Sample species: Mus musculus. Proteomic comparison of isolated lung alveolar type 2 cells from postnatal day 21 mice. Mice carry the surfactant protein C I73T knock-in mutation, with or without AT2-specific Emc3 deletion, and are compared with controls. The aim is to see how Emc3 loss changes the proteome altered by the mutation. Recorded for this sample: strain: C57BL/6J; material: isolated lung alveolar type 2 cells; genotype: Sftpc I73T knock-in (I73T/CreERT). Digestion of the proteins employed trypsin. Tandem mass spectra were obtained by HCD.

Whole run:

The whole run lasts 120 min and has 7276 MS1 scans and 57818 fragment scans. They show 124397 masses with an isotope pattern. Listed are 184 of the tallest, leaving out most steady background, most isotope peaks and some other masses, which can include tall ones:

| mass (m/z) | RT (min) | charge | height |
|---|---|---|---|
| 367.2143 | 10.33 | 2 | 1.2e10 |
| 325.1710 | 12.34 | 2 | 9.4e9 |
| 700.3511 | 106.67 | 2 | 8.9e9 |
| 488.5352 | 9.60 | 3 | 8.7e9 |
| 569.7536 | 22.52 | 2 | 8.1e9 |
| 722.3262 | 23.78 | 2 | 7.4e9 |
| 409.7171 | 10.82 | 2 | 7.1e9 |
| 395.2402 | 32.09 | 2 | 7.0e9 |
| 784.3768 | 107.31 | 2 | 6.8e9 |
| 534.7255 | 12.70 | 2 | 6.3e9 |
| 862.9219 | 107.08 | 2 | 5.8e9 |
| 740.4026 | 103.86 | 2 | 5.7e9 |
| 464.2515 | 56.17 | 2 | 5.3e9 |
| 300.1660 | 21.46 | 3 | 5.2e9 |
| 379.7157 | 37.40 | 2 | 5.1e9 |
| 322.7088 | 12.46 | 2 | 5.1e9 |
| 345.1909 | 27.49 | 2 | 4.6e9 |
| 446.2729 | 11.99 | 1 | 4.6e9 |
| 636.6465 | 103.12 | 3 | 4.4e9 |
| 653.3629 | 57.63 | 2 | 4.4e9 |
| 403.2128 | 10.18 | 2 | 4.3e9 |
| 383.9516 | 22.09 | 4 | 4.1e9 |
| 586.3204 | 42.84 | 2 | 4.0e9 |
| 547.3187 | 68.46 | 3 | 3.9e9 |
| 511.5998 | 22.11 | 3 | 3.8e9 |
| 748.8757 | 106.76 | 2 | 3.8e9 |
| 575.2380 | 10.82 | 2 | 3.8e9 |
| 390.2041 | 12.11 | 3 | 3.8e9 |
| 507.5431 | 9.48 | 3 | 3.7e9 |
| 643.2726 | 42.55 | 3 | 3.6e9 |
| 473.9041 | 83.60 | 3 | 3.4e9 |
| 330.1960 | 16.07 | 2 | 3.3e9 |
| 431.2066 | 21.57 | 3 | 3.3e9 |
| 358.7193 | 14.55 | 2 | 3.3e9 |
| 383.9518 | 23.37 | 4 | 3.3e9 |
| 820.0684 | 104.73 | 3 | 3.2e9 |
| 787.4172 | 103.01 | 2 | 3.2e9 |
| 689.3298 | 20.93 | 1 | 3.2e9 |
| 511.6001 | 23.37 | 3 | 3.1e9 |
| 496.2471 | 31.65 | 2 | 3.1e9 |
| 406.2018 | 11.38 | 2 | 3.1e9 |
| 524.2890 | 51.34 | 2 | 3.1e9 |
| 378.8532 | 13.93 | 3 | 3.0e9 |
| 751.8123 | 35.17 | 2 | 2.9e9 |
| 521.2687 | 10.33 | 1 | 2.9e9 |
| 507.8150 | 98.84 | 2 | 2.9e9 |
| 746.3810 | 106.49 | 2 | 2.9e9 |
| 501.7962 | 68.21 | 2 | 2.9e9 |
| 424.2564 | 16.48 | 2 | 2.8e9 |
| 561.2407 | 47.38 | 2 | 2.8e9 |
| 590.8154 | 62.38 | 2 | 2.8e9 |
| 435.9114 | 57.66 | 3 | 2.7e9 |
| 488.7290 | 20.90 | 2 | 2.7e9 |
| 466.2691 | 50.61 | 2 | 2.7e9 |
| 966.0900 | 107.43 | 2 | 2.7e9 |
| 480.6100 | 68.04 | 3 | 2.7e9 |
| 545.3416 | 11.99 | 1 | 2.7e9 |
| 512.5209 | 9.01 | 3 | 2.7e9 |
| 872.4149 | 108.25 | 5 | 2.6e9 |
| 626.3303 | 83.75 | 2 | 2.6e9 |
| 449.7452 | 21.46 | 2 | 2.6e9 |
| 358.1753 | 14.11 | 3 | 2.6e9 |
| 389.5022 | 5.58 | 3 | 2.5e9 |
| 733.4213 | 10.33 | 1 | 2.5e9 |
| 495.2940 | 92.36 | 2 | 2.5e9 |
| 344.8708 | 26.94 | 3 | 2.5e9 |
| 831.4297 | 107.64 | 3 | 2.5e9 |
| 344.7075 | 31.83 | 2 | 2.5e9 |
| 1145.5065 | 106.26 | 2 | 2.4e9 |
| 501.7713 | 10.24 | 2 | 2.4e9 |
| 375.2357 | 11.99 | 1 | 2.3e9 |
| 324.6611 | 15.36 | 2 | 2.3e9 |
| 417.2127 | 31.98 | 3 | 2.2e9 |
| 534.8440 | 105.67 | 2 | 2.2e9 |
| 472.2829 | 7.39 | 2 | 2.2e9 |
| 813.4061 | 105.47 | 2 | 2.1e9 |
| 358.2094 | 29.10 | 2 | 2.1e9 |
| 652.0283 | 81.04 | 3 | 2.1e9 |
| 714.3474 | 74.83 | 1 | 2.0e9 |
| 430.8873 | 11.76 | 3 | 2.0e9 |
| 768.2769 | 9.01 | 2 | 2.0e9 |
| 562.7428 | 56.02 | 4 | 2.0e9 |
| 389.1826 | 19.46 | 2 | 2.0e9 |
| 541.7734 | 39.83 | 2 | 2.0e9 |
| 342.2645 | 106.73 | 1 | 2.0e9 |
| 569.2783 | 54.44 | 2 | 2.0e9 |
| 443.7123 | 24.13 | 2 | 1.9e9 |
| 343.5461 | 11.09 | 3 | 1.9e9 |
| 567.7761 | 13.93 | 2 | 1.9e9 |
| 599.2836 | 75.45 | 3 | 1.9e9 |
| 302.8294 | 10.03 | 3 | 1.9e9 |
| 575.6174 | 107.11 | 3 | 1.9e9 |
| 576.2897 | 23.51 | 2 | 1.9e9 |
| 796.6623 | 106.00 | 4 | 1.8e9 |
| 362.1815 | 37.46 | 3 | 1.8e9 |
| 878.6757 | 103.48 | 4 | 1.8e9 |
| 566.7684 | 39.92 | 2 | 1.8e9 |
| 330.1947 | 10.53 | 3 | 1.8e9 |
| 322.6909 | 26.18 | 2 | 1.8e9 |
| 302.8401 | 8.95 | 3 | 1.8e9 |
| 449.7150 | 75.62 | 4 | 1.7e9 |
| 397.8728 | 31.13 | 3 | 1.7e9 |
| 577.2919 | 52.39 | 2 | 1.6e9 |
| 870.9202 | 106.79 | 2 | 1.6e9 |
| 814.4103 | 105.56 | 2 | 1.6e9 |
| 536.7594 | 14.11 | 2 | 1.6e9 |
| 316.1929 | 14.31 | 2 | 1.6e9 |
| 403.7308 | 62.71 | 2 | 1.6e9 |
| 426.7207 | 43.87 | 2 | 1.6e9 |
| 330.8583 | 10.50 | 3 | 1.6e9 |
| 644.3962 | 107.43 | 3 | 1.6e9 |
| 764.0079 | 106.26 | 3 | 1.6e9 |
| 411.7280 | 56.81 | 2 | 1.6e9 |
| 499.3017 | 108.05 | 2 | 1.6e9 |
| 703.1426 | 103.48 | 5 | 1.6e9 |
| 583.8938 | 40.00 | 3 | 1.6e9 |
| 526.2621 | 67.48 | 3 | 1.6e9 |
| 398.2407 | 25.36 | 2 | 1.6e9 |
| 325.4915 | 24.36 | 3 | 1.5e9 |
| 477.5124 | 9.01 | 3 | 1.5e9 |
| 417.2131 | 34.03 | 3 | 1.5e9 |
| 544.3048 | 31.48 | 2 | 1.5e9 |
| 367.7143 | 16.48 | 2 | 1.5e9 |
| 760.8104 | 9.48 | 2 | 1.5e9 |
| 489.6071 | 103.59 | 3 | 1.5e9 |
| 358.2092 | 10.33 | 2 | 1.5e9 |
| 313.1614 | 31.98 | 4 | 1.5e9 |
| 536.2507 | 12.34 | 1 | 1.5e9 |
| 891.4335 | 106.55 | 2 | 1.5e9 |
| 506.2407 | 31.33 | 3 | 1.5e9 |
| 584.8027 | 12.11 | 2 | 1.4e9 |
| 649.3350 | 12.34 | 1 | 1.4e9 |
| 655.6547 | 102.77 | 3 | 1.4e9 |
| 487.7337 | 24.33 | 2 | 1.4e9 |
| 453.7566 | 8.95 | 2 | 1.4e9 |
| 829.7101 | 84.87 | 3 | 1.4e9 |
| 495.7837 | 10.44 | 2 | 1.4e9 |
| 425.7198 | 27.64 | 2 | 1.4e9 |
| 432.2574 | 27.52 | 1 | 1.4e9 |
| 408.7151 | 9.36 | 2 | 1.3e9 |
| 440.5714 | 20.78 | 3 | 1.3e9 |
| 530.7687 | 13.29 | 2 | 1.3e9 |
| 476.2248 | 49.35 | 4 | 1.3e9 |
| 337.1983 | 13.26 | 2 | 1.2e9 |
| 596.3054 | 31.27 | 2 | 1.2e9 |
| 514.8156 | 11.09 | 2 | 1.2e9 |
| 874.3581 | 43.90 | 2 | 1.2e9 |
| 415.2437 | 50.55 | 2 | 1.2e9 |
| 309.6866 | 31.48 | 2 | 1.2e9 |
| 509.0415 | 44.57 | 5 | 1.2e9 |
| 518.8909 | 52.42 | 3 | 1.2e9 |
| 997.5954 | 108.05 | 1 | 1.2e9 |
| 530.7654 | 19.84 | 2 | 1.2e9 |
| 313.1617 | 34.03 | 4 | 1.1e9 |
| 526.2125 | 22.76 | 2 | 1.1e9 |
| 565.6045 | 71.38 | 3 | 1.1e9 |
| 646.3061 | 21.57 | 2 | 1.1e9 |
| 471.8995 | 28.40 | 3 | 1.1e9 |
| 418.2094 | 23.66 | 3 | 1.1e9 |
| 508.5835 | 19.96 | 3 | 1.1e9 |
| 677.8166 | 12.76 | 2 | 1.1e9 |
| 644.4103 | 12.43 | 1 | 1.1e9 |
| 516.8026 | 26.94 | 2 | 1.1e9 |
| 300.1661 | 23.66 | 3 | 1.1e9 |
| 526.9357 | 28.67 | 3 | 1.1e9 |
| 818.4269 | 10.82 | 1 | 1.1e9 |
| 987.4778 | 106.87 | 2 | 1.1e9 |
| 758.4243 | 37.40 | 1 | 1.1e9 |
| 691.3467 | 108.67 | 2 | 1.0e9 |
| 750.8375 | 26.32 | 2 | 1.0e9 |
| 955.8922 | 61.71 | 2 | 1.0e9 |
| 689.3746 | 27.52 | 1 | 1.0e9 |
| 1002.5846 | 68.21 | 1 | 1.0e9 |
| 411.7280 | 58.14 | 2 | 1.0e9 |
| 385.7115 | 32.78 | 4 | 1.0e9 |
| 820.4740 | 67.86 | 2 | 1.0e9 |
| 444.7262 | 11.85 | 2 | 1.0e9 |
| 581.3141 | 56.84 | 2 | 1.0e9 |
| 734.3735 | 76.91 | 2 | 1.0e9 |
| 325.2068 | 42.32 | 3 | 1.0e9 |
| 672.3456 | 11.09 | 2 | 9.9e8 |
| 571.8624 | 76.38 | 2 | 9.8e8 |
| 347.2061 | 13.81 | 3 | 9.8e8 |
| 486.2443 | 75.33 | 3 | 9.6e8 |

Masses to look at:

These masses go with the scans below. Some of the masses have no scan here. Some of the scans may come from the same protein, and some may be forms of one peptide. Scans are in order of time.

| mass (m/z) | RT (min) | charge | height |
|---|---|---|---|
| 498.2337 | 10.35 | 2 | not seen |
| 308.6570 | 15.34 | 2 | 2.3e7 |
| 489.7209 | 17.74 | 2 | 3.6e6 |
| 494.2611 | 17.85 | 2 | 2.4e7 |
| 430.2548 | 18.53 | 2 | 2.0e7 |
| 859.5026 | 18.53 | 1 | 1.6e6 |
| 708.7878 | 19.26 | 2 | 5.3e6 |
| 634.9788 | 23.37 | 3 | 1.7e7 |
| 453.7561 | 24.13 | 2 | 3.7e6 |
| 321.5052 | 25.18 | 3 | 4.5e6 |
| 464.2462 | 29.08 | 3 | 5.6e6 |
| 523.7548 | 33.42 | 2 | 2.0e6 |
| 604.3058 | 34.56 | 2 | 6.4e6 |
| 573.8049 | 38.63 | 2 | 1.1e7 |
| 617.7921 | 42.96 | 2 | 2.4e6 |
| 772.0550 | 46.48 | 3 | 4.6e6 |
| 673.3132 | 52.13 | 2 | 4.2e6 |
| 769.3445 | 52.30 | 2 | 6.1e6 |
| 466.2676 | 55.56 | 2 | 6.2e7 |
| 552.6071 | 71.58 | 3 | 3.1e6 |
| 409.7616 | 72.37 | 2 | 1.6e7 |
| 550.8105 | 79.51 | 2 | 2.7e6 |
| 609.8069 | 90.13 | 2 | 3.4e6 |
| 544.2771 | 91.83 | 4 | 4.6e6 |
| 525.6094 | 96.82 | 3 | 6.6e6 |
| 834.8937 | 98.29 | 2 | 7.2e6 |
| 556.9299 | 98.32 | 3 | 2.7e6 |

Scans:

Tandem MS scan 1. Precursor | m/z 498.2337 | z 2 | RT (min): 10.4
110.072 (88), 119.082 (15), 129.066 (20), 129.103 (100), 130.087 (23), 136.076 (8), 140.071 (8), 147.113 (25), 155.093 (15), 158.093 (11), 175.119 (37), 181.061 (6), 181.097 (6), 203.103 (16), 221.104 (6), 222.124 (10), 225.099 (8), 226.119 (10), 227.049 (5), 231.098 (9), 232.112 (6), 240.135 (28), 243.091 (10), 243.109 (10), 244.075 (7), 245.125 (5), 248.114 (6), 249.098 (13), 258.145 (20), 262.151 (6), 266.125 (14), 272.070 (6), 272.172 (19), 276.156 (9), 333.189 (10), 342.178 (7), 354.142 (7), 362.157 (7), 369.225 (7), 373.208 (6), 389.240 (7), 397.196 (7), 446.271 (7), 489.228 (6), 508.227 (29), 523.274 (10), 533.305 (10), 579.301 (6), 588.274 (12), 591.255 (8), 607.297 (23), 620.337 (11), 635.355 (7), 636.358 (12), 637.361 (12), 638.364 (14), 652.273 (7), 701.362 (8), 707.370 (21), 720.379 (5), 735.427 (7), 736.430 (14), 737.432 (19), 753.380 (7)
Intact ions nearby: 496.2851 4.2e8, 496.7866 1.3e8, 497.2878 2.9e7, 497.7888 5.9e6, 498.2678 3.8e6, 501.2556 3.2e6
Labelled peaks: 158.09: y1-NH3, 175.12: y1, 245.13: y2-NH3, 262.15: y2, 272.07: b2-NH3, 333.19: y3, 446.27: y4, 489.23: precursor-H2O(2+), 533.31: y5, 620.34: y6, 707.37: y7
Ranking:
1) QC(cam)SSSLASR (secure, 99%)
Source protein: Periplakin (Ppl, Q9R269)

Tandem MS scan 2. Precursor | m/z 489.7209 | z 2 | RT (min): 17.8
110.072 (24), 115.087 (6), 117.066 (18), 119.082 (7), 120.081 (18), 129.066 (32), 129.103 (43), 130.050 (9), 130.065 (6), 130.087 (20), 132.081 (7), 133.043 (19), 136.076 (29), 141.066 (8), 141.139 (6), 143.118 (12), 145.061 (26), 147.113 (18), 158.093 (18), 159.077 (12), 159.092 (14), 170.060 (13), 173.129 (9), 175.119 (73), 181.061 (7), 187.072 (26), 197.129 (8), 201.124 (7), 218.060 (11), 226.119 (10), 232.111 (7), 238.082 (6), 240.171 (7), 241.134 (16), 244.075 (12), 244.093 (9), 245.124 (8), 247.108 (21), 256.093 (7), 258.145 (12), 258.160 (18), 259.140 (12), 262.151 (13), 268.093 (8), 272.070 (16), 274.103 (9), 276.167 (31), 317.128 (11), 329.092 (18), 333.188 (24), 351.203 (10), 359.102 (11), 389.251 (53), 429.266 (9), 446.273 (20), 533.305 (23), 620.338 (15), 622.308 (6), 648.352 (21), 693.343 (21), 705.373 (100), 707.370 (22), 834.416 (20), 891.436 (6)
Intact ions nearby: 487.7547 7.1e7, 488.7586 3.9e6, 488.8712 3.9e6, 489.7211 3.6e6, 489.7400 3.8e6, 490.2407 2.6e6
Compared with scan 1, the neutral mass is about 17.03 Da lighter. Recurring here: that scan's y1, y2, y3, y4, y5, y6 and y7.
Labelled peaks: 133.04: immonium C(cam), 158.09: y1-NH3, 175.12: y1, 244.08: a2, 245.12: y2-NH3, 262.15: y2, 272.07: b2, 333.19: y3, 359.10: b3, 446.27: y4, 533.31: y5, 620.34: y6, 707.37: y7
Ranking:
1) (pyro)-QC(cam)SSSLASR (secure, 99%)
Source protein: Periplakin (Ppl, Q9R269)

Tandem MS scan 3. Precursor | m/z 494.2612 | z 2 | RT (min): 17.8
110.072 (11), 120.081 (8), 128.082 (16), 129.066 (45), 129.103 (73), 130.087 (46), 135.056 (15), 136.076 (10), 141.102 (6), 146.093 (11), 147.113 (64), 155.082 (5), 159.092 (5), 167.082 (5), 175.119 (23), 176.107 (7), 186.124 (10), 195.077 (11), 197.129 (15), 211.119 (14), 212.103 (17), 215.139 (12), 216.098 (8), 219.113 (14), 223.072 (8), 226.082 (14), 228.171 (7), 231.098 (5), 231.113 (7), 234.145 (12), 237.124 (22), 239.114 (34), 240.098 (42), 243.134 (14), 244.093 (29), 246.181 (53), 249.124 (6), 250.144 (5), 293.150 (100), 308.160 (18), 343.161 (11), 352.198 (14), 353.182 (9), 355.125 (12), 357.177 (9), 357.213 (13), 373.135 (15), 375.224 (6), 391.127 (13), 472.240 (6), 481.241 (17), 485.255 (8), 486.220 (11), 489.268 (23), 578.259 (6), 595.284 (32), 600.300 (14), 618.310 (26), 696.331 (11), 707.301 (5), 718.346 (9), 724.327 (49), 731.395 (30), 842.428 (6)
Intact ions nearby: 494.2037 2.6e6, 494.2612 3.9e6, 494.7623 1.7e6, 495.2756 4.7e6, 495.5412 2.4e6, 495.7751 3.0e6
Labelled peaks: 129.10: y1-H2O, 130.09: y1-NH3, 147.11: y1, 215.14: LE-CO internal, 216.10: EN-CO internal, 226.08: EN-H2O internal, 228.17: y2-H2O, 239.11: b2-H2O, 240.10: b2-NH3, 243.13: LE internal, 244.09: EN internal, 246.18: y2, 343.16: NEV internal, 352.20: b3-H2O, 353.18: b3-NH3, 355.13: ENE-H2O internal, 357.18: LEN internal, 357.21: y3-H2O, 373.14: ENE internal, 375.22: y3, 472.24: y4-NH3, 481.24: b4-H2O, 485.26: precursor-H2O(2+), 486.22: LENE internal, 489.27: y4, 595.28: b5-H2O, 600.30: y5-H2O, 618.31: y5, 724.33: b6-H2O, 731.40: y6, 842.43: y7-NH3
Ranking:
1) QQLENEVK (secure, 99%)
Source protein: Periplakin (Ppl, Q9R269)

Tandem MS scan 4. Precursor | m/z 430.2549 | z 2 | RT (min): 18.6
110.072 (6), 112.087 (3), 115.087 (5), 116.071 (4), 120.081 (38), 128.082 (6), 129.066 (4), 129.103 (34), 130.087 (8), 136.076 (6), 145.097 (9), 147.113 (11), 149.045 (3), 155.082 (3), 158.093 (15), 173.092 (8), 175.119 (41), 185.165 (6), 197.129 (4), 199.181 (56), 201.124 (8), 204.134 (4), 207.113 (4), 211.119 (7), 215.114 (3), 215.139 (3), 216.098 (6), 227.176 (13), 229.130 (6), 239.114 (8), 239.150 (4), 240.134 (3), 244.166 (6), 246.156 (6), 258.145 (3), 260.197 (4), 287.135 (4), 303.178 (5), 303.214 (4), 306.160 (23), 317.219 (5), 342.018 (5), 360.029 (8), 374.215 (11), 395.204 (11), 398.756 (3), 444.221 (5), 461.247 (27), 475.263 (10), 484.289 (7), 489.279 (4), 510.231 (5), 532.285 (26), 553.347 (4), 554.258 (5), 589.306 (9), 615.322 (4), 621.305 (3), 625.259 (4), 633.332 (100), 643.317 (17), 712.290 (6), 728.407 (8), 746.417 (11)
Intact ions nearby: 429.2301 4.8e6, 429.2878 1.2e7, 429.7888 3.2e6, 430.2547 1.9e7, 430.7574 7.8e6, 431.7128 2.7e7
Labelled peaks: 112.09: immonium R-NH3, 145.10: TA-CO internal, 155.08: TA-H2O internal, 158.09: y1-NH3, 173.09: TA internal, 175.12: y1, 197.13: LT-H2O internal, 199.18: a2, 215.14: LT internal, 216.10: SQ internal, 227.18: b2, 229.13: y2-NH3, 246.16: y2, 287.14: ASQ internal, 374.22: y3, 444.22: y4-NH3, 461.25: y4, 532.29: y5, 615.32: y6-H2O, 633.33: y6, 728.41: y7-H2O, 746.42: y7
Ranking:
1) LLTASQAR (secure, 99%)
Source protein: Periplakin (Ppl, Q9R269)

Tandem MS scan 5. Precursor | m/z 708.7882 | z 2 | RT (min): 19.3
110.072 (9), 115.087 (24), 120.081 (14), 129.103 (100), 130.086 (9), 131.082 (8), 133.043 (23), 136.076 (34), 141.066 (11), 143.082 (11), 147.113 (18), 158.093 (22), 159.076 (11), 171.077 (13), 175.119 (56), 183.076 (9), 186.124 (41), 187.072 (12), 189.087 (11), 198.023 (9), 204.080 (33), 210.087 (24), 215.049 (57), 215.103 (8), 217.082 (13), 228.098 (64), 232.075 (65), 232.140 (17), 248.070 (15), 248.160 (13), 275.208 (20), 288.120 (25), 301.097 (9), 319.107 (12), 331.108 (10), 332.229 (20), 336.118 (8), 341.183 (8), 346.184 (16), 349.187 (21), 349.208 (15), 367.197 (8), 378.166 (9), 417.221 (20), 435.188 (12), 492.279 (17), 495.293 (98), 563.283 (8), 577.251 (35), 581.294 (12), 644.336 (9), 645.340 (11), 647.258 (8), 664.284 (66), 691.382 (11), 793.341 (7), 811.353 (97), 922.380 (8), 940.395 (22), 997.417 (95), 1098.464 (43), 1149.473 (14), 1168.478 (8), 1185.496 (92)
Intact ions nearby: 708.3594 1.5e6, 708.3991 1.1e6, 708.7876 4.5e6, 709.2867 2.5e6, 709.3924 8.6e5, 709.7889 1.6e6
Labelled peaks: 120.08: immonium F, 131.08: TG-CO internal, 133.04: immonium C(cam), 141.07: TG-H2O internal, 158.09: y1-NH3, 159.08: TG internal, 171.08: ST-H2O internal, 175.12: y1, 187.07: GE internal, 189.09: ST internal, 204.08: a2, 232.08: b2, 232.14: y2, 248.07: C(cam)S internal, 288.12: TGE internal, 301.10: b3-H2O, 319.11: b3, 346.18: y3, 417.22: y4, 435.19: TGEF internal, 577.25: y5, 647.26: y6-NH3, 664.28: y6, 793.34: y7-H2O, 811.35: y7, 922.38: y8-H2O, 940.40: y8, 997.42: y9, 1098.46: y10, 1168.48: y11-NH3, 1185.50: y11
Ranking:
1) AC(cam)STGEFSC(cam)ANGR (secure, 99%)
Source protein: Low-density lipoprotein receptor-related protein 2 (Lrp2, A2ARV4)

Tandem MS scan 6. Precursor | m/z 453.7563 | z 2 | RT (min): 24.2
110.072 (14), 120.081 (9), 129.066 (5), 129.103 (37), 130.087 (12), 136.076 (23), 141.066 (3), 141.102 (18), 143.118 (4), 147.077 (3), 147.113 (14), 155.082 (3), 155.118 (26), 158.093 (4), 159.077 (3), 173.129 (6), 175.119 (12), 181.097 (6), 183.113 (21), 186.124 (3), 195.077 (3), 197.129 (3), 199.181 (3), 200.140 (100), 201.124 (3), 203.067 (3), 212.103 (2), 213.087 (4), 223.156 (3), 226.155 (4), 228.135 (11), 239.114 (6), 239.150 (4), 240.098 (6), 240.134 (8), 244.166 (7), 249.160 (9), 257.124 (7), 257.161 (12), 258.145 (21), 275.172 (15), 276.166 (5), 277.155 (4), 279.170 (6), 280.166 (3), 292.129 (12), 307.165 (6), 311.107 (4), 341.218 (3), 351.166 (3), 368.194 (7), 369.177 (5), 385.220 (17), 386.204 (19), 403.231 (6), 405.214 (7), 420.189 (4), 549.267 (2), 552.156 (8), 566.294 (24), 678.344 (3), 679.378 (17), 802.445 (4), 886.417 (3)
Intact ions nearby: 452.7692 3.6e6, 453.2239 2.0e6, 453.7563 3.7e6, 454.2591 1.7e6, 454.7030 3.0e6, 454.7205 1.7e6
Labelled peaks: 129.10: y1-H2O, 130.09: y1-NH3, 136.08: immonium Y, 147.11: y1, 200.14: a2, 228.14: b2, 249.16: IY-CO internal, 257.12: QQ internal, 257.16: y2-H2O, 258.15: y2-NH3, 275.17: y2, 277.16: IY internal, 292.13: YQ internal, 341.22: b3, 385.22: y3-H2O, 386.20: y3-NH3, 403.23: y3, 405.21: IYQ internal, 420.19: YQQ internal, 549.27: y4-NH3, 566.29: y4, 679.38: y5
Ranking:
1) NIIYQQK (secure, 99%)
Source protein: Low-density lipoprotein receptor-related protein 2 (Lrp2, A2ARV4)

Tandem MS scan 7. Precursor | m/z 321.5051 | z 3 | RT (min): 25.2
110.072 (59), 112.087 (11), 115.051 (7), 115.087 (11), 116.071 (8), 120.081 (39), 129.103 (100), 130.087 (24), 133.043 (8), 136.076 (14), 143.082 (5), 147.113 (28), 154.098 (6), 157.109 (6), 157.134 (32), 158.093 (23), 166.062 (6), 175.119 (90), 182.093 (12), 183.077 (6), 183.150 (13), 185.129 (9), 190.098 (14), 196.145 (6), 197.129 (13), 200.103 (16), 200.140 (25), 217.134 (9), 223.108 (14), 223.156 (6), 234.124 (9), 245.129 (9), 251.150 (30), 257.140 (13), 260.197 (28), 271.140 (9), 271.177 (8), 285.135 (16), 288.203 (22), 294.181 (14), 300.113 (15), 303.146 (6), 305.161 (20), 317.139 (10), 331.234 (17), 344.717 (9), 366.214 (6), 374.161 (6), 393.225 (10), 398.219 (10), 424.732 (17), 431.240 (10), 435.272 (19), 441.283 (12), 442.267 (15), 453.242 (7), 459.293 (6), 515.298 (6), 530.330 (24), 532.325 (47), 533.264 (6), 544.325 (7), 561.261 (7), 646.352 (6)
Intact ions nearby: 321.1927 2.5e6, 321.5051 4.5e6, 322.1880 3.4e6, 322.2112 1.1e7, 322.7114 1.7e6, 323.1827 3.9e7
Labelled peaks: 112.09: immonium R-NH3, 115.05: b2, 120.08: immonium F, 133.04: immonium C(cam), 157.11: y1-H2O, 158.09: y1-NH3, 175.12: y1, 271.18: y2-NH3, 288.20: y2, 344.72: y5(2+), 374.16: GC(cam)R internal, 424.73: y6(2+), 435.27: y3, 453.24: y7(2+), 515.30: y4-NH3, 532.33: y4, 561.26: C(cam)RPF internal
Ranking:
1) GGC(cam)RPFLR (secure, 99%)
Source protein: Tensin-1 (Tns1, E9Q0S6)

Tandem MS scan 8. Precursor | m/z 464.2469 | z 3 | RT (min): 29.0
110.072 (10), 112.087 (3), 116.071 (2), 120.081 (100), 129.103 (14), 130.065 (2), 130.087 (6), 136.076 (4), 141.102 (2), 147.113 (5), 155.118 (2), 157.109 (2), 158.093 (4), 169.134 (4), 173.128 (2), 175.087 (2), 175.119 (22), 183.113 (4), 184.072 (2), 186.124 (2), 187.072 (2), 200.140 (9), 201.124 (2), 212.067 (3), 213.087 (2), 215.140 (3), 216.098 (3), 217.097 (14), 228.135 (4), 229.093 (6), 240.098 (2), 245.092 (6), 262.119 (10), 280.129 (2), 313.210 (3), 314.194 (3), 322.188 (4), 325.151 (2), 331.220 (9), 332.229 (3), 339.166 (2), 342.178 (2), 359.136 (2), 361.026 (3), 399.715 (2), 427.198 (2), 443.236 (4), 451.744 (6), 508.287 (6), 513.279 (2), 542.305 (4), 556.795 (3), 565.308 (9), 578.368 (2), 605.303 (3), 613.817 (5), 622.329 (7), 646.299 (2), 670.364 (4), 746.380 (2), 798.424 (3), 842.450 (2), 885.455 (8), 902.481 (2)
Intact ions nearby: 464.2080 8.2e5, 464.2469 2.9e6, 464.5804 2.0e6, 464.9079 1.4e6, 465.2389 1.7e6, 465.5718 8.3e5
Labelled peaks: 112.09: immonium R-NH3, 120.08: immonium F, 157.11: y1-H2O, 158.09: y1-NH3, 173.13: LS-CO internal, 175.12: y1, 183.11: LS-H2O internal, 200.14: NL-CO internal, 201.12: LS internal, 216.10: SQ internal, 228.14: NL internal, 229.09: NN internal, 245.09: b2-NH3, 262.12: b2, 313.21: y2-H2O, 314.19: y2-NH3, 331.22: y2, 342.18: NNL internal, 359.14: b3-NH3, 399.72: y6-NH3(2+), 443.24: y3-NH3, 451.74: y7(2+), 508.29: y8(2+), 513.28: QVER internal, 542.31: y4-NH3, 556.80: y9-NH3(2+), 565.31: y9(2+), 613.82: y10-NH3(2+), 622.33: y10(2+), 670.36: y5-NH3, 798.42: y6-NH3, 885.46: y7-NH3, 902.48: y7
Ranking:
1) FNNLSQQVERR (secure, 99%)
Source protein: Periplakin (Ppl, Q9R269)

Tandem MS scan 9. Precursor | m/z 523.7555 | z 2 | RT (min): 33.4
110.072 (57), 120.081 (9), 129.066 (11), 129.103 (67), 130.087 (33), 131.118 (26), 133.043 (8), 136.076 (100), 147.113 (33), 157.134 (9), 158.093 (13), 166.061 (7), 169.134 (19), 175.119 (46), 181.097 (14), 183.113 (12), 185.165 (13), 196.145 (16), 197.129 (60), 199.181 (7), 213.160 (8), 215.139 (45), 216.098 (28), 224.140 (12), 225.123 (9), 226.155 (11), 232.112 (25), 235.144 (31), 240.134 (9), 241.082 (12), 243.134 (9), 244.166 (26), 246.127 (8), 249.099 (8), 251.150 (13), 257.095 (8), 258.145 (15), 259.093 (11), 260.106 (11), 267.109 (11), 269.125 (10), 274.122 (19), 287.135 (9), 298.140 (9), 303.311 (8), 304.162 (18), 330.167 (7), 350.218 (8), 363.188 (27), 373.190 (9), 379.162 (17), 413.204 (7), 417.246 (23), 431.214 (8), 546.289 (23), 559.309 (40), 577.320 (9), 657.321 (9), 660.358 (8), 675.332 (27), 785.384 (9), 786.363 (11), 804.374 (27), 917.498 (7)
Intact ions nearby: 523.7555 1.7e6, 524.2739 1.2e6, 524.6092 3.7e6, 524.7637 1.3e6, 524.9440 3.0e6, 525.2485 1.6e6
Labelled peaks: 158.09: y1-NH3, 175.12: y1, 215.14: a2, 225.12: b2-H2O, 243.13: b2, 287.14: y2-NH3, 304.16: y2, 417.25: y3, 546.29: y4, 657.32: y5-H2O, 675.33: y5, 786.36: y6-H2O, 804.37: y6
Ranking:
1) ELEEEIER (secure, 99%)
Source protein: Periplakin (Ppl, Q9R269)

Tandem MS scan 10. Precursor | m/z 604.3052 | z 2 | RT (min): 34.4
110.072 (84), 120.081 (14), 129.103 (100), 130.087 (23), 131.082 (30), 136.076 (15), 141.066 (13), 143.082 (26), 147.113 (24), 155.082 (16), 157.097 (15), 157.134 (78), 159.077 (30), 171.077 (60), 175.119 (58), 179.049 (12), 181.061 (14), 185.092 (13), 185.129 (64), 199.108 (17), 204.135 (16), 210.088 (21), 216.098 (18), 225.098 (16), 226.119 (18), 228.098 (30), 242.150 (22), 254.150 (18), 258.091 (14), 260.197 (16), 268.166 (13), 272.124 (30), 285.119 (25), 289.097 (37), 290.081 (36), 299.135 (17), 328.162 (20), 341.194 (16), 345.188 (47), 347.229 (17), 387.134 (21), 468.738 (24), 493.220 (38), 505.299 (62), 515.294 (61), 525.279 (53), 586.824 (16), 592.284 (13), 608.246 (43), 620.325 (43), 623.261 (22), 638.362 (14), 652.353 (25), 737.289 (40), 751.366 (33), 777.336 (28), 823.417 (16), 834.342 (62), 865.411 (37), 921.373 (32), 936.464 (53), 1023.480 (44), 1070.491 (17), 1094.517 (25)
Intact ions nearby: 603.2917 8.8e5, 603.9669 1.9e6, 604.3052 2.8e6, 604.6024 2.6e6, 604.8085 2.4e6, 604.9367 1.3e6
Labelled peaks: 129.10: y1-H2O, 130.09: y1-NH3, 147.11: y1, 157.13: a2, 185.13: b2, 254.15: b3-H2O, 260.20: y2, 347.23: y3, 505.30: y5, 620.33: y6, 751.37: y7, 865.41: y8, 1023.48: y10, 1094.52: y11
Ranking:
1) IASANMDGTSLK (secure, 99%)
Source protein: Low-density lipoprotein receptor-related protein 2 (Lrp2, A2ARV4)

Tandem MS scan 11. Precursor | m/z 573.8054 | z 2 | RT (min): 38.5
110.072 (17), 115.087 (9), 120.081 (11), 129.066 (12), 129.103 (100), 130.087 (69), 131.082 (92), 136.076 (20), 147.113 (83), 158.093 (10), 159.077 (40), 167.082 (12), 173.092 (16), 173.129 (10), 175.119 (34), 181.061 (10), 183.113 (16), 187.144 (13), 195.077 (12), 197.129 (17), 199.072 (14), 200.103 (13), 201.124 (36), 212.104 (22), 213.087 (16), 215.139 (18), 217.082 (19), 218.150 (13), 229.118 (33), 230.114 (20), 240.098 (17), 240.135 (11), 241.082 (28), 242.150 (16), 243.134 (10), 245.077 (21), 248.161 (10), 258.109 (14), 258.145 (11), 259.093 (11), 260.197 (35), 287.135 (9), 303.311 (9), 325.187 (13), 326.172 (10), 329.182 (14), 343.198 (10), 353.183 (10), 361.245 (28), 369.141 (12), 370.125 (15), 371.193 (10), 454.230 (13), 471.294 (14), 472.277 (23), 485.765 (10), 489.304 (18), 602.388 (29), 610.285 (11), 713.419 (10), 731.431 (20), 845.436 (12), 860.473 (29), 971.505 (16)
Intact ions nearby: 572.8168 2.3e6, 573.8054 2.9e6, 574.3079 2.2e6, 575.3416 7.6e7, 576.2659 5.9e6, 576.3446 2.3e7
Labelled peaks: 129.10: y1-H2O, 130.09: y1-NH3, 131.08: a2, 147.11: y1, 159.08: b2, 260.20: y2, 287.14: b3, 325.19: IQT-H2O internal, 343.20: IQT internal, 353.18: EIQ-H2O internal, 361.25: y3, 371.19: EIQ internal, 471.29: y4-H2O, 472.28: y4-NH3, 485.77: y8-H2O(2+), 489.30: y4, 602.39: y5, 713.42: y6-H2O, 731.43: y6, 860.47: y7, 971.51: y8-NH3
Ranking:
1) SAQEEIQTLK (secure, 99%)
Source protein: Periplakin (Ppl, Q9R269)

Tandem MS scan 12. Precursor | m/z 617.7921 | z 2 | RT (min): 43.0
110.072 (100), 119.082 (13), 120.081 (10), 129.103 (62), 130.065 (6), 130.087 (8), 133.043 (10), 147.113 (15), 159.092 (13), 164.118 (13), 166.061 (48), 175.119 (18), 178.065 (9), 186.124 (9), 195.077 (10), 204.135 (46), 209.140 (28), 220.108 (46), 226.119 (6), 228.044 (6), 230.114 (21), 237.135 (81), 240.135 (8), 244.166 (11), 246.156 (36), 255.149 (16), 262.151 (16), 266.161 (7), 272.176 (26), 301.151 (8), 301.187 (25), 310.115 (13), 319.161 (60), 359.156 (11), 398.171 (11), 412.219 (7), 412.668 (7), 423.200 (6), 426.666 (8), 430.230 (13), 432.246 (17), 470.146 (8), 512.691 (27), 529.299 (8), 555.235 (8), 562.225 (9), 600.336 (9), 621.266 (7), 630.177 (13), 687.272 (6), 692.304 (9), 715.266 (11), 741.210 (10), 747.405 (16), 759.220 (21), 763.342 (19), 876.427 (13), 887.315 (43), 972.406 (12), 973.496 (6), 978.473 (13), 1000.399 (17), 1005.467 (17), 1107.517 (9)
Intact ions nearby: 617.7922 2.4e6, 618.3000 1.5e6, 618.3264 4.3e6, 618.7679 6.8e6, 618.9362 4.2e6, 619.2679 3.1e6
Labelled peaks: 175.12: y1, 230.11: b2, 246.16: y2, 359.16: b3, 621.27: y5, 692.30: y6, 763.34: y7, 876.43: y8, 972.41: b9-NH3, 1005.47: y9
Ranking:
1) TQELAAMEDAR (probable, 90%)
Source protein: Pleckstrin homology-like domain family B member 2 (Phldb2, Q8K1N2)

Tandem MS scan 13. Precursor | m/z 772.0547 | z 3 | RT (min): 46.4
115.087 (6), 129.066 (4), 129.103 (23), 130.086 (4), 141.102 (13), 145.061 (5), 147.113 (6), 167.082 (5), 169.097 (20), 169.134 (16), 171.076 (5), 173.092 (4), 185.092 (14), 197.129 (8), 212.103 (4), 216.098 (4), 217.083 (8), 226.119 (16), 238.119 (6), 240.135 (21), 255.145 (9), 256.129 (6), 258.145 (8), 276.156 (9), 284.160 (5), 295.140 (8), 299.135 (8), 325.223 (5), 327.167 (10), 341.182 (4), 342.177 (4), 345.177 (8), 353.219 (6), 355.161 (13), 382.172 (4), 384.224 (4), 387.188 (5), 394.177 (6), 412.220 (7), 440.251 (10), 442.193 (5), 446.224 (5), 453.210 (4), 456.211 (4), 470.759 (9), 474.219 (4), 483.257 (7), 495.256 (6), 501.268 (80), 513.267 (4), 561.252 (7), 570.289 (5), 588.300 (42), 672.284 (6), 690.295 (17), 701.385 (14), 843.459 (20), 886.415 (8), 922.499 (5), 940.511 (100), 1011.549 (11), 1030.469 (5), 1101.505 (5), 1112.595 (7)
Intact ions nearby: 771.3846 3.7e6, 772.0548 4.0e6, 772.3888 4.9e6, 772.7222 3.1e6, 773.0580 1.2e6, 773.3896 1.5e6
Labelled peaks: 129.07: GA internal, 129.10: y1-H2O, 130.09: y1-NH3, 141.10: AP-CO internal, 145.06: SG internal, 147.11: y1, 167.08: SP-H2O internal, 169.10: AP internal, 169.13: PV-CO internal, 173.09: b3(2+), 185.09: SP internal, 197.13: PV internal, 216.10: SGA internal, 217.08: b2, 226.12: PQ internal, 240.14: APA internal, 258.15: y2-H2O, 276.16: y2, 284.16: PVS internal, 327.17: b3-H2O, 341.18: PVSG internal, 345.18: b3, 353.22: PAAL internal, 355.16: PQE internal, 387.19: y3-NH3, 394.18: b7(2+), 412.22: PVSGA internal, 440.25: PAALS internal, 442.19: SPQE internal, 446.22: b4, 470.76: y9(2+), 474.22: KTDE internal, 483.26: y4-H2O, 501.27: y4, 513.27: PVSGAT internal, 561.25: b5, 570.29: y5-H2O, 588.30: y5, 672.28: b6-H2O, 690.30: b6, 701.39: y6, 843.46: y8, 886.42: b8, 922.50: y9-H2O, 940.51: y9, 1011.55: y10, 1030.47: b10, 1101.51: b11, 1112.60: y11
Ranking:
1) TDKTDEPVSGATTAPAALSPQEK (secure, 99%)
Source protein: Tensin-1 (Tns1, E9Q0S6)

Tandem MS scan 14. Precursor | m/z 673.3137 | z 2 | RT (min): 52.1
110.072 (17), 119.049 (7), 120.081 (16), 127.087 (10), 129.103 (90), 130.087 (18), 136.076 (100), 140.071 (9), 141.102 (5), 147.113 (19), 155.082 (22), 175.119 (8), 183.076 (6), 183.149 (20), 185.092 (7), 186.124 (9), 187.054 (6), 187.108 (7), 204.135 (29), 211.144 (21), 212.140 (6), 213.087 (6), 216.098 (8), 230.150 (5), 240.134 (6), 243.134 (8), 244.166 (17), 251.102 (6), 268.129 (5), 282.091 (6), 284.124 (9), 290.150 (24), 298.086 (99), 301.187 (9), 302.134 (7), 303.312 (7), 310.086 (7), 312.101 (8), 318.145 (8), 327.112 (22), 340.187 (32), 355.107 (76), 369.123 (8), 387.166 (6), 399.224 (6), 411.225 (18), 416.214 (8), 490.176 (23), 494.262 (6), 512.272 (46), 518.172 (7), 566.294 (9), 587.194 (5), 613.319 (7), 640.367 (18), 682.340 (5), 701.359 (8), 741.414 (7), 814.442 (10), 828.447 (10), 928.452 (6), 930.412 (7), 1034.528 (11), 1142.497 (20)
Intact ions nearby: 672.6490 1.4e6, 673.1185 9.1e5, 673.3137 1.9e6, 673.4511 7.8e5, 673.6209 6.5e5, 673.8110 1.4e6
Labelled peaks: 129.10: y1-H2O, 130.09: y1-NH3, 136.08: immonium Y, 147.11: y1, 186.12: y2-H2O, 187.05: a2, 187.11: y2-NH3, 204.14: y2, 302.13: y3-NH3, 312.10: b3, 318.15: PGY internal, 369.12: b4, 416.21: y4, 566.29: y10(2+), 701.36: y6, 814.44: y7, 930.41: b8, 1034.53: y9, 1142.50: b10
Ranking:
1) C(pyrocam)APGYIREPDGK (favoured, 75%)
2) none of these (outside chance, 25%)
Source protein: Low-density lipoprotein receptor-related protein 2 (Lrp2, A2ARV4), if the peptide is right

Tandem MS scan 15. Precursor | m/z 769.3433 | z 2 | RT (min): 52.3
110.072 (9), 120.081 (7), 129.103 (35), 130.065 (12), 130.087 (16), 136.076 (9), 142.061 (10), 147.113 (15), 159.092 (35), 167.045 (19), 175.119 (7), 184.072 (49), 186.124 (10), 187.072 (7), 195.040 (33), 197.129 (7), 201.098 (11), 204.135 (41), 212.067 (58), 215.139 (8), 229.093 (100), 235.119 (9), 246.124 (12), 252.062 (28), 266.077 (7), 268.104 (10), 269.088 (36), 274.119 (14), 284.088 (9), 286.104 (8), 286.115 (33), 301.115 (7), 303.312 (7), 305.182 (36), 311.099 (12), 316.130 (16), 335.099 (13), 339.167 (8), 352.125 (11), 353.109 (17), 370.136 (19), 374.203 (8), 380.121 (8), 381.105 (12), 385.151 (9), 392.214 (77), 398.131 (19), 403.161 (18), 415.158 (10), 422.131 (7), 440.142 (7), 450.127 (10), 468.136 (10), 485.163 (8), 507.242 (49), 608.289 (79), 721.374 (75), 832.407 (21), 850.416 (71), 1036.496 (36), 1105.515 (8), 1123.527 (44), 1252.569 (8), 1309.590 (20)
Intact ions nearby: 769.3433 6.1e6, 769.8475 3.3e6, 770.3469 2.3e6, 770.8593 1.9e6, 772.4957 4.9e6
Labelled peaks: 129.10: y1-H2O, 130.09: y1-NH3, 147.11: y1, 159.09: immonium W, 186.12: y2-H2O, 187.07: GE internal, 197.13: LT-H2O internal, 201.10: a2, 204.14: y2, 212.07: b2-NH3, 215.14: LT internal, 229.09: b2, 246.12: SW-CO internal, 268.10: b3-H2O, 269.09: b3-NH3, 274.12: SW internal, 286.12: b3, 301.12: NGE internal, 305.18: y3, 316.13: WE internal, 374.20: y4-H2O, 385.15: ESW-H2O internal, 392.21: y4, 398.13: b4-NH3, 403.16: ESW internal, 415.16: b4, 485.16: b5-NH3, 507.24: y5, 608.29: y6, 721.37: y7, 832.41: y8-H2O, 850.42: y8, 1036.50: y9, 1105.52: y10-H2O, 1123.53: y10, 1252.57: y11, 1309.59: y12
Ranking:
1) NNGESWELTDSTGK (secure, 99%)
Source protein: Periplakin (Ppl, Q9R269)

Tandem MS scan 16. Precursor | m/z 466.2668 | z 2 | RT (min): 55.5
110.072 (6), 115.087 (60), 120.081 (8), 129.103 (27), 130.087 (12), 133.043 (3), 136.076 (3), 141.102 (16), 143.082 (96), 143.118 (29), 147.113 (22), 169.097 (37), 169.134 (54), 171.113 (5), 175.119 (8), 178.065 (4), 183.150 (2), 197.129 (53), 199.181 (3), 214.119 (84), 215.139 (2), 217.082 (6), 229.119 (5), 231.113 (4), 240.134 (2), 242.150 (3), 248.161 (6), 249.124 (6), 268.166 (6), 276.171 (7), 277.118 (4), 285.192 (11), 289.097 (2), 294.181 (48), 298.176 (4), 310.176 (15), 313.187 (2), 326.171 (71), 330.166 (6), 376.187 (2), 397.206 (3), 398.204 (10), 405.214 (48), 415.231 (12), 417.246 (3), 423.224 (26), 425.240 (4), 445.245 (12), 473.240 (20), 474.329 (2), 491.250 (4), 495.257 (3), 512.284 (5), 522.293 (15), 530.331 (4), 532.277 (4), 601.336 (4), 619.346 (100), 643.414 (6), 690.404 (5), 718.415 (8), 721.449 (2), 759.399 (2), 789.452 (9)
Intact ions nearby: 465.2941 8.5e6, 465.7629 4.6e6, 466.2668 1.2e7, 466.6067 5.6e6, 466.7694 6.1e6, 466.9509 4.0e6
Labelled peaks: 115.09: a2, 120.08: immonium F, 129.10: y1-H2O, 130.09: y1-NH3, 143.08: b2, 143.12: AV-CO internal, 147.11: y1, 169.13: VP-CO internal, 171.11: AV internal, 197.13: VP internal, 214.12: b3, 229.12: VE internal, 242.15: AAV internal, 249.12: EF-CO internal, 268.17: AVP internal, 276.17: y2-H2O, 277.12: EF internal, 285.19: a4, 294.18: y2, 310.18: y5(2+), 313.19: b4, 326.17: PVE internal, 376.19: VEF internal, 405.21: y3-H2O, 423.22: y3, 425.24: VPVE internal, 473.24: PVEF internal, 522.29: y4, 601.34: y5-H2O, 619.35: y5, 718.42: y6, 789.45: y7
Ranking:
1) AAAVPVEFK (secure, 99%)
Source protein: Isocitrate dehydrogenase [NAD] subunit, mitochondrial (Idh3b, Q91VA7)

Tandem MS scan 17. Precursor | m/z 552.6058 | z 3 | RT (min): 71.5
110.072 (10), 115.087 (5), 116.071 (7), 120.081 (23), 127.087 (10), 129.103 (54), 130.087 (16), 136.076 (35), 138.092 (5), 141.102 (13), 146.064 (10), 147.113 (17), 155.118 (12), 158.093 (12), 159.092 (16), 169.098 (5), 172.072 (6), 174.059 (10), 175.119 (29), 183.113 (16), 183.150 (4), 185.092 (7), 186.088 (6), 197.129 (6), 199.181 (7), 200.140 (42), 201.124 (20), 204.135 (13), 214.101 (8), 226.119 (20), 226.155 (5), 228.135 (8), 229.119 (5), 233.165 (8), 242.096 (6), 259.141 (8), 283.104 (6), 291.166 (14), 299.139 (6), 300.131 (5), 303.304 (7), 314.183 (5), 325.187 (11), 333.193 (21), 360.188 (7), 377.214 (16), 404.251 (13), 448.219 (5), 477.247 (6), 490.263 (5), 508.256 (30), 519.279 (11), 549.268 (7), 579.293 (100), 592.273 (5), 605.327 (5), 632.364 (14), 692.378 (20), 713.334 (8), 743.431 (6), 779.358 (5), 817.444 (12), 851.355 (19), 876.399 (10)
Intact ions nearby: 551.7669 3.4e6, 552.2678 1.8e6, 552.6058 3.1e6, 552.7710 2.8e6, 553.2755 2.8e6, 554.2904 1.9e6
Labelled peaks: 136.08: immonium Y, 158.09: a2, 175.12: y1, 186.09: b2, 259.14: y2-NH3, 314.18: b3, 360.19: y3-NH3, 377.21: y3, 448.22: y12(3+), 477.25: b4, 508.26: y4, 579.29: y5, 592.27: b5, 692.38: y6, 851.36: b8
Ranking:
1) ANKYDGSDLIAMTTR (probable, 90%)
Source protein: Low-density lipoprotein receptor-related protein 2 (Lrp2, A2ARV4)

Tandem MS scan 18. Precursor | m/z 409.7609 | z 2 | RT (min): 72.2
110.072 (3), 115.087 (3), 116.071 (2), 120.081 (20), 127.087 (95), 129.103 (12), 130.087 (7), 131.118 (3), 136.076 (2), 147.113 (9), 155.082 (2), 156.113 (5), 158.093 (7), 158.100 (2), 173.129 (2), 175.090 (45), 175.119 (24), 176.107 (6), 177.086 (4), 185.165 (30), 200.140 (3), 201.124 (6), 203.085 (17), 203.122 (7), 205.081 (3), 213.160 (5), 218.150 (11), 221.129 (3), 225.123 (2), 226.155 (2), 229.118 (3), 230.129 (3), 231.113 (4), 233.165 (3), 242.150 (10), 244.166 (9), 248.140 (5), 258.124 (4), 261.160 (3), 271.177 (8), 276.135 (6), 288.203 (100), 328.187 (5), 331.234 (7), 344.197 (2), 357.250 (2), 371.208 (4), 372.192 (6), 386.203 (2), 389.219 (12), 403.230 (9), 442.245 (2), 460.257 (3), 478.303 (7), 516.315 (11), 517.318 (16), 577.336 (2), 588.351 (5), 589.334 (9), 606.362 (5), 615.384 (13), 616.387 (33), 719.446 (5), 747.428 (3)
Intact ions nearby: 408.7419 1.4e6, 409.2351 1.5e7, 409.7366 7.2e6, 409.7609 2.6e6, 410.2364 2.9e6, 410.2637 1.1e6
Labelled peaks: 120.08: immonium F, 129.10: y1-H2O, 130.09: y1-NH3, 147.11: y1, 185.17: a2, 200.14: y2-H2O, 201.12: y2-NH3, 213.16: b2, 218.15: y2, 331.23: y3, 478.30: y4, 589.33: y5-NH3, 606.36: y5, 719.45: y6
Ranking:
1) VLQFLAK (secure, 99%)
Source protein: Periplakin (Ppl, Q9R269)

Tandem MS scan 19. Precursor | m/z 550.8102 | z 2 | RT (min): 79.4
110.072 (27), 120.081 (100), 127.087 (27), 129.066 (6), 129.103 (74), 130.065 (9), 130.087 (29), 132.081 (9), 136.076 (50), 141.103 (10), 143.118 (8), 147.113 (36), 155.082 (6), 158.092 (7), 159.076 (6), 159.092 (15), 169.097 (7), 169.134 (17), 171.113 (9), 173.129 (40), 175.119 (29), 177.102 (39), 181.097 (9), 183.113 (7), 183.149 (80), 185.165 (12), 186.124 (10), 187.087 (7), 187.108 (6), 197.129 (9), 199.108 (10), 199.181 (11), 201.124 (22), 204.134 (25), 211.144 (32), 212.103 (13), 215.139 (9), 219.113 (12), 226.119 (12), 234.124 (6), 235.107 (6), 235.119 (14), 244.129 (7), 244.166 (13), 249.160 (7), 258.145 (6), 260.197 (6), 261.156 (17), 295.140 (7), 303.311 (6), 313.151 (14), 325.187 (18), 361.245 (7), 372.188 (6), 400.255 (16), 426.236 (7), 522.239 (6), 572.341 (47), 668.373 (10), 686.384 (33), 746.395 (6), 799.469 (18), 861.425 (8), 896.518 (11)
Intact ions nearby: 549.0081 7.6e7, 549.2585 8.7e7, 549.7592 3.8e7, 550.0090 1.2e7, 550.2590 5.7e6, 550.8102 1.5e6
Labelled peaks: 120.08: immonium F, 129.10: y1-H2O, 130.09: y1-NH3, 147.11: y1, 177.10: a2, 187.09: b2-H2O, 260.20: y2, 295.14: PNT-H2O internal, 313.15: PNT internal, 325.19: PIN internal, 361.25: y3, 426.24: PNTL internal, 572.34: y5, 668.37: y6-H2O, 686.38: y6, 799.47: y7, 896.52: y8
Ranking:
1) GFPINPNTLK (secure, 99%)
Source protein: Pleckstrin homology-like domain family B member 2 (Phldb2, Q8K1N2)

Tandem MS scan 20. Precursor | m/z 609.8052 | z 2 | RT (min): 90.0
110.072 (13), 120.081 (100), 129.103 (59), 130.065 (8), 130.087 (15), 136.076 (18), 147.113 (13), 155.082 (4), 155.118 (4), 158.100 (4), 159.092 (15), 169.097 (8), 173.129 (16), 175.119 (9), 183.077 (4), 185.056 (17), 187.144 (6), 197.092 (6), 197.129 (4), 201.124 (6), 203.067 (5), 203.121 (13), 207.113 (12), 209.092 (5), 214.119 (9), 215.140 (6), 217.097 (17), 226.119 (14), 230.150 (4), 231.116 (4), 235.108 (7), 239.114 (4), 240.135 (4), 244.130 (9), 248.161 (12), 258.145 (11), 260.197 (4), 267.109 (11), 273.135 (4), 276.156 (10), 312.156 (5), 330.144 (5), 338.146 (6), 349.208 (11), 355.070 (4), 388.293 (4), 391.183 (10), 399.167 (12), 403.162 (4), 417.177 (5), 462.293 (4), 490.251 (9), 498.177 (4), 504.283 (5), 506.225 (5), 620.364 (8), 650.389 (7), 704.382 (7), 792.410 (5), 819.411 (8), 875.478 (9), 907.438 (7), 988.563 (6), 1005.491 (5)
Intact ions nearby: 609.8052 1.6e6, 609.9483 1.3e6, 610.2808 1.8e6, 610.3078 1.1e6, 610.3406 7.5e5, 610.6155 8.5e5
Labelled peaks: 129.10: y1-H2O, 130.09: y1-NH3, 147.11: y1, 159.09: immonium W, 197.09: b2-NH3, 214.12: b2, 258.15: y2-H2O, 276.16: y2, 391.18: y3, 490.25: y4, 704.38: y6, 819.41: y7, 1005.49: y8
Ranking:
1) VNWDTLVDEK (secure, 99%)
Source protein: Periplakin (Ppl, Q9R269)

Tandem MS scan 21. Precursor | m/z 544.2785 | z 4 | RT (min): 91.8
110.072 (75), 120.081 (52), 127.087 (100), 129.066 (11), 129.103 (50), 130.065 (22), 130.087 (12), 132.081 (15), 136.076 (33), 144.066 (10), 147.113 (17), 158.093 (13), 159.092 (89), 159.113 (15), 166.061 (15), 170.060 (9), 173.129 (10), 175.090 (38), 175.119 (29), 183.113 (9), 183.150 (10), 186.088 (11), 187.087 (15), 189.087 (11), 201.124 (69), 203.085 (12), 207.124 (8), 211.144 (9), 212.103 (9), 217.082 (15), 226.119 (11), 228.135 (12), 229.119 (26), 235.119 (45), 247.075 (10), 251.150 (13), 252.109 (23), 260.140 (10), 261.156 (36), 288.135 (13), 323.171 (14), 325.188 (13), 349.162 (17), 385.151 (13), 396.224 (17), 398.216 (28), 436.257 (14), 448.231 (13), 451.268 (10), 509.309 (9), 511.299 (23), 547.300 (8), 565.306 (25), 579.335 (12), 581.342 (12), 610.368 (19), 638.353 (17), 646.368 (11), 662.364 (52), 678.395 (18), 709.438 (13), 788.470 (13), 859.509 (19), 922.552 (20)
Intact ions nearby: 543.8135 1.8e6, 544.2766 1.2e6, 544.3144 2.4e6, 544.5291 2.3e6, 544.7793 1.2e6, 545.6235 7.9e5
Labelled peaks: 110.07: immonium H, 129.10: y1-H2O, 130.09: y1-NH3, 147.11: y1, 159.09: immonium W, 175.09: a2, 203.09: b2, 261.16: y2, 349.16: PHN internal, 398.22: y3, 448.23: PHNV internal, 511.30: y4, 547.30: PHNVV internal, 610.37: y5, 646.37: PHNVVV internal, 709.44: y6, 922.55: y8
Ranking:
1) AMDTWLNADPHNVVVLHNK (probable, 90%)
Source protein: Tensin-1 (Tns1, E9Q0S6)

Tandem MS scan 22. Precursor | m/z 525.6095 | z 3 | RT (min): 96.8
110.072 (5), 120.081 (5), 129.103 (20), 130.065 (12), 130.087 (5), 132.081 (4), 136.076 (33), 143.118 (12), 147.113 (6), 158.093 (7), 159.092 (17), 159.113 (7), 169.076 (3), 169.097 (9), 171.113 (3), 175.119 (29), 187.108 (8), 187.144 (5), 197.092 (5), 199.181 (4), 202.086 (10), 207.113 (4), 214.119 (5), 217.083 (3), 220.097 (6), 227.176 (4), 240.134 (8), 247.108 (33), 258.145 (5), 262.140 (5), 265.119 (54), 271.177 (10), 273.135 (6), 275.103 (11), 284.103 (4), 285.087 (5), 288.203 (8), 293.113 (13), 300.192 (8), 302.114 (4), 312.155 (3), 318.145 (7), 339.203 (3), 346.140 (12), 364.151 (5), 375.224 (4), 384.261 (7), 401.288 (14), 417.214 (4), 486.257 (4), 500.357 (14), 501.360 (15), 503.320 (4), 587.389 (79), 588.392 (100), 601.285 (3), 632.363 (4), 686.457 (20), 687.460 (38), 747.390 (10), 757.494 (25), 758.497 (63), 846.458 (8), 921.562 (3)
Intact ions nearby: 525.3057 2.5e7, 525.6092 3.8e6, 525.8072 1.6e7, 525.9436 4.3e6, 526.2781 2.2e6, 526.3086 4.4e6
Compared with scan 20, this peptide measures about 356.21 Da heavier. Recurring here: that scan's b2 and y1. Shifted by that mass: that scan's y2 to 632.36 (y5 here), y3 to 747.39 (y6 here), y4 to 846.46 (y7 here).
Labelled peaks: 129.10: y1-H2O, 130.09: y1-NH3, 147.11: y1, 159.09: immonium W, 197.09: b2-NH3, 214.12: b2, 262.14: y2, 375.22: y3, 503.32: y4, 632.36: y5, 747.39: y6, 846.46: y7
Ranking:
1) VNWDTLVDEKLDK (probable, 90%)
Source protein: Periplakin (Ppl, Q9R269)

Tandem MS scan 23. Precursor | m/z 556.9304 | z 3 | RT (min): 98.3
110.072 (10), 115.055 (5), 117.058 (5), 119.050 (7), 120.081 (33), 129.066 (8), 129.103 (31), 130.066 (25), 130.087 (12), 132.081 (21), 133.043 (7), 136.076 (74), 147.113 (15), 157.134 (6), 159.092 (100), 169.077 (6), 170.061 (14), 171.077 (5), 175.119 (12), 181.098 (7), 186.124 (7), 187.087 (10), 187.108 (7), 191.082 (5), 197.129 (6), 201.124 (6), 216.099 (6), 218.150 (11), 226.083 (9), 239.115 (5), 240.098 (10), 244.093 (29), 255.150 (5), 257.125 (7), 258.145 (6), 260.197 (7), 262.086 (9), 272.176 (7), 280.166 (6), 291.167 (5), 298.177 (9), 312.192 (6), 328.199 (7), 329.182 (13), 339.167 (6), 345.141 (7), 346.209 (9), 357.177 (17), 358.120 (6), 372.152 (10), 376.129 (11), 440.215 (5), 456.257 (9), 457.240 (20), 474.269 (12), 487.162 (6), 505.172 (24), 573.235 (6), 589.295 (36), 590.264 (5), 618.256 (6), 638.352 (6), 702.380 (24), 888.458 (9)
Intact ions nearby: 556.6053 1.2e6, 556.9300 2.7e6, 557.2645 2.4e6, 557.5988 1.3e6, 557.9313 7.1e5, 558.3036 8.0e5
Labelled peaks: 129.10: y1-H2O, 130.09: y1-NH3, 133.04: a1, 136.08: immonium Y, 147.11: y1, 159.09: immonium W, 201.12: y2-NH3, 216.10: TN internal, 218.15: y2, 226.08: NE-H2O internal, 244.09: NE internal, 257.13: QQ internal, 262.09: b2, 328.20: y3-H2O, 329.18: y3-NH3, 339.17: NEL-H2O internal, 345.14: TNE internal, 346.21: y3, 357.18: NEL internal, 358.12: b3-H2O, 372.15: DQQ internal, 376.13: b3, 456.26: y4-H2O, 457.24: y4-NH3, 474.27: y4, 487.16: b4-H2O, 505.17: b4, 589.30: y5, 590.26: a5, 618.26: b5, 702.38: y6, 888.46: y7
Ranking:
1) C(cam)TNELYWLDQQAK (secure, 99%)
Source protein: Periplakin (Ppl, Q9R269)

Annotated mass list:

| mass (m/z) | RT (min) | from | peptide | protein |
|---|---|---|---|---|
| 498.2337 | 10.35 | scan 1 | QC(cam)SSSLASR | Ppl |
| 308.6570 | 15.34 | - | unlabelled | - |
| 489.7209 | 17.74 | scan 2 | (pyro)-QC(cam)SSSLASR | Ppl |
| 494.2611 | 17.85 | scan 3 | QQLENEVK | Ppl |
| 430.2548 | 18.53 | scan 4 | LLTASQAR | Ppl |
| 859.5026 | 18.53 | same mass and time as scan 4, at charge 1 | LLTASQAR | Ppl |
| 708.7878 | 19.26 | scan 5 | AC(cam)STGEFSC(cam)ANGR | Lrp2 |
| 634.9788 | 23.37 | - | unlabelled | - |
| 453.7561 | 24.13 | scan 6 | NIIYQQK | Lrp2 |
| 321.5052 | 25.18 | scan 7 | GGC(cam)RPFLR | Tns1 |
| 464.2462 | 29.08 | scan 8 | FNNLSQQVERR | Ppl |
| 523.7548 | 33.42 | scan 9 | ELEEEIER | Ppl |
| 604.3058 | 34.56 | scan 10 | IASANMDGTSLK | Lrp2 |
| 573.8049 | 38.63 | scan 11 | SAQEEIQTLK | Ppl |
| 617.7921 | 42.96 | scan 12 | TQELAAMEDAR | Phldb2 |
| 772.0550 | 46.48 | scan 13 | TDKTDEPVSGATTAPAALSPQEK | Tns1 |
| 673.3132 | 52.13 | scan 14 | C(pyrocam)APGYIREPDGK (uncertain) | Lrp2, if the peptide is right |
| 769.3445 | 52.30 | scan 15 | NNGESWELTDSTGK | Ppl |
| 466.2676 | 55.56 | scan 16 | AAAVPVEFK | Idh3b |
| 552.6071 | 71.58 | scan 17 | ANKYDGSDLIAMTTR | Lrp2 |
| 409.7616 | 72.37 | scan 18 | VLQFLAK | Ppl |
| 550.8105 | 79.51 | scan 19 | GFPINPNTLK | Phldb2 |
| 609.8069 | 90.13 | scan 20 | VNWDTLVDEK | Ppl |
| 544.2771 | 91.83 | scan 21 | AMDTWLNADPHNVVVLHNK | Tns1 |
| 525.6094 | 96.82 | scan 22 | VNWDTLVDEKLDK | Ppl |
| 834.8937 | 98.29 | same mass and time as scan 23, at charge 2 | C(cam)TNELYWLDQQAK | Ppl |
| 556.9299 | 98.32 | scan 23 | C(cam)TNELYWLDQQAK | Ppl |

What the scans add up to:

- Scans 1, 2, 3, 4, 8, 9, 11, 15, 18, 20, 22 and 23: 11 peptides of Periplakin (Ppl, Q9R269). These scans cover residues 136-148, 199-206, 220-232, 426-439, 679-687, 709-719, 740-746, 896-903 and 905-922 of its 1755 residues.
- Scans 5, 6, 10 and 17: 4 peptides of Low-density lipoprotein receptor-related protein 2 (Lrp2, A2ARV4). These scans cover residues 762-768, 1901-1912, 2619-2633 and 2994-3006 of its 4660 residues. Scan 14 may belong here too.
- Scans 7, 13 and 21: 3 peptides of Tensin-1 (Tns1, E9Q0S6). These scans cover residues 267-285, 372-379 and 586-608 of its 1888 residues.
- Scans 12 and 19: 2 peptides of Pleckstrin homology-like domain family B member 2 (Phldb2, Q8K1N2). These scans cover residues 580-590 and 815-824 of its 1249 residues.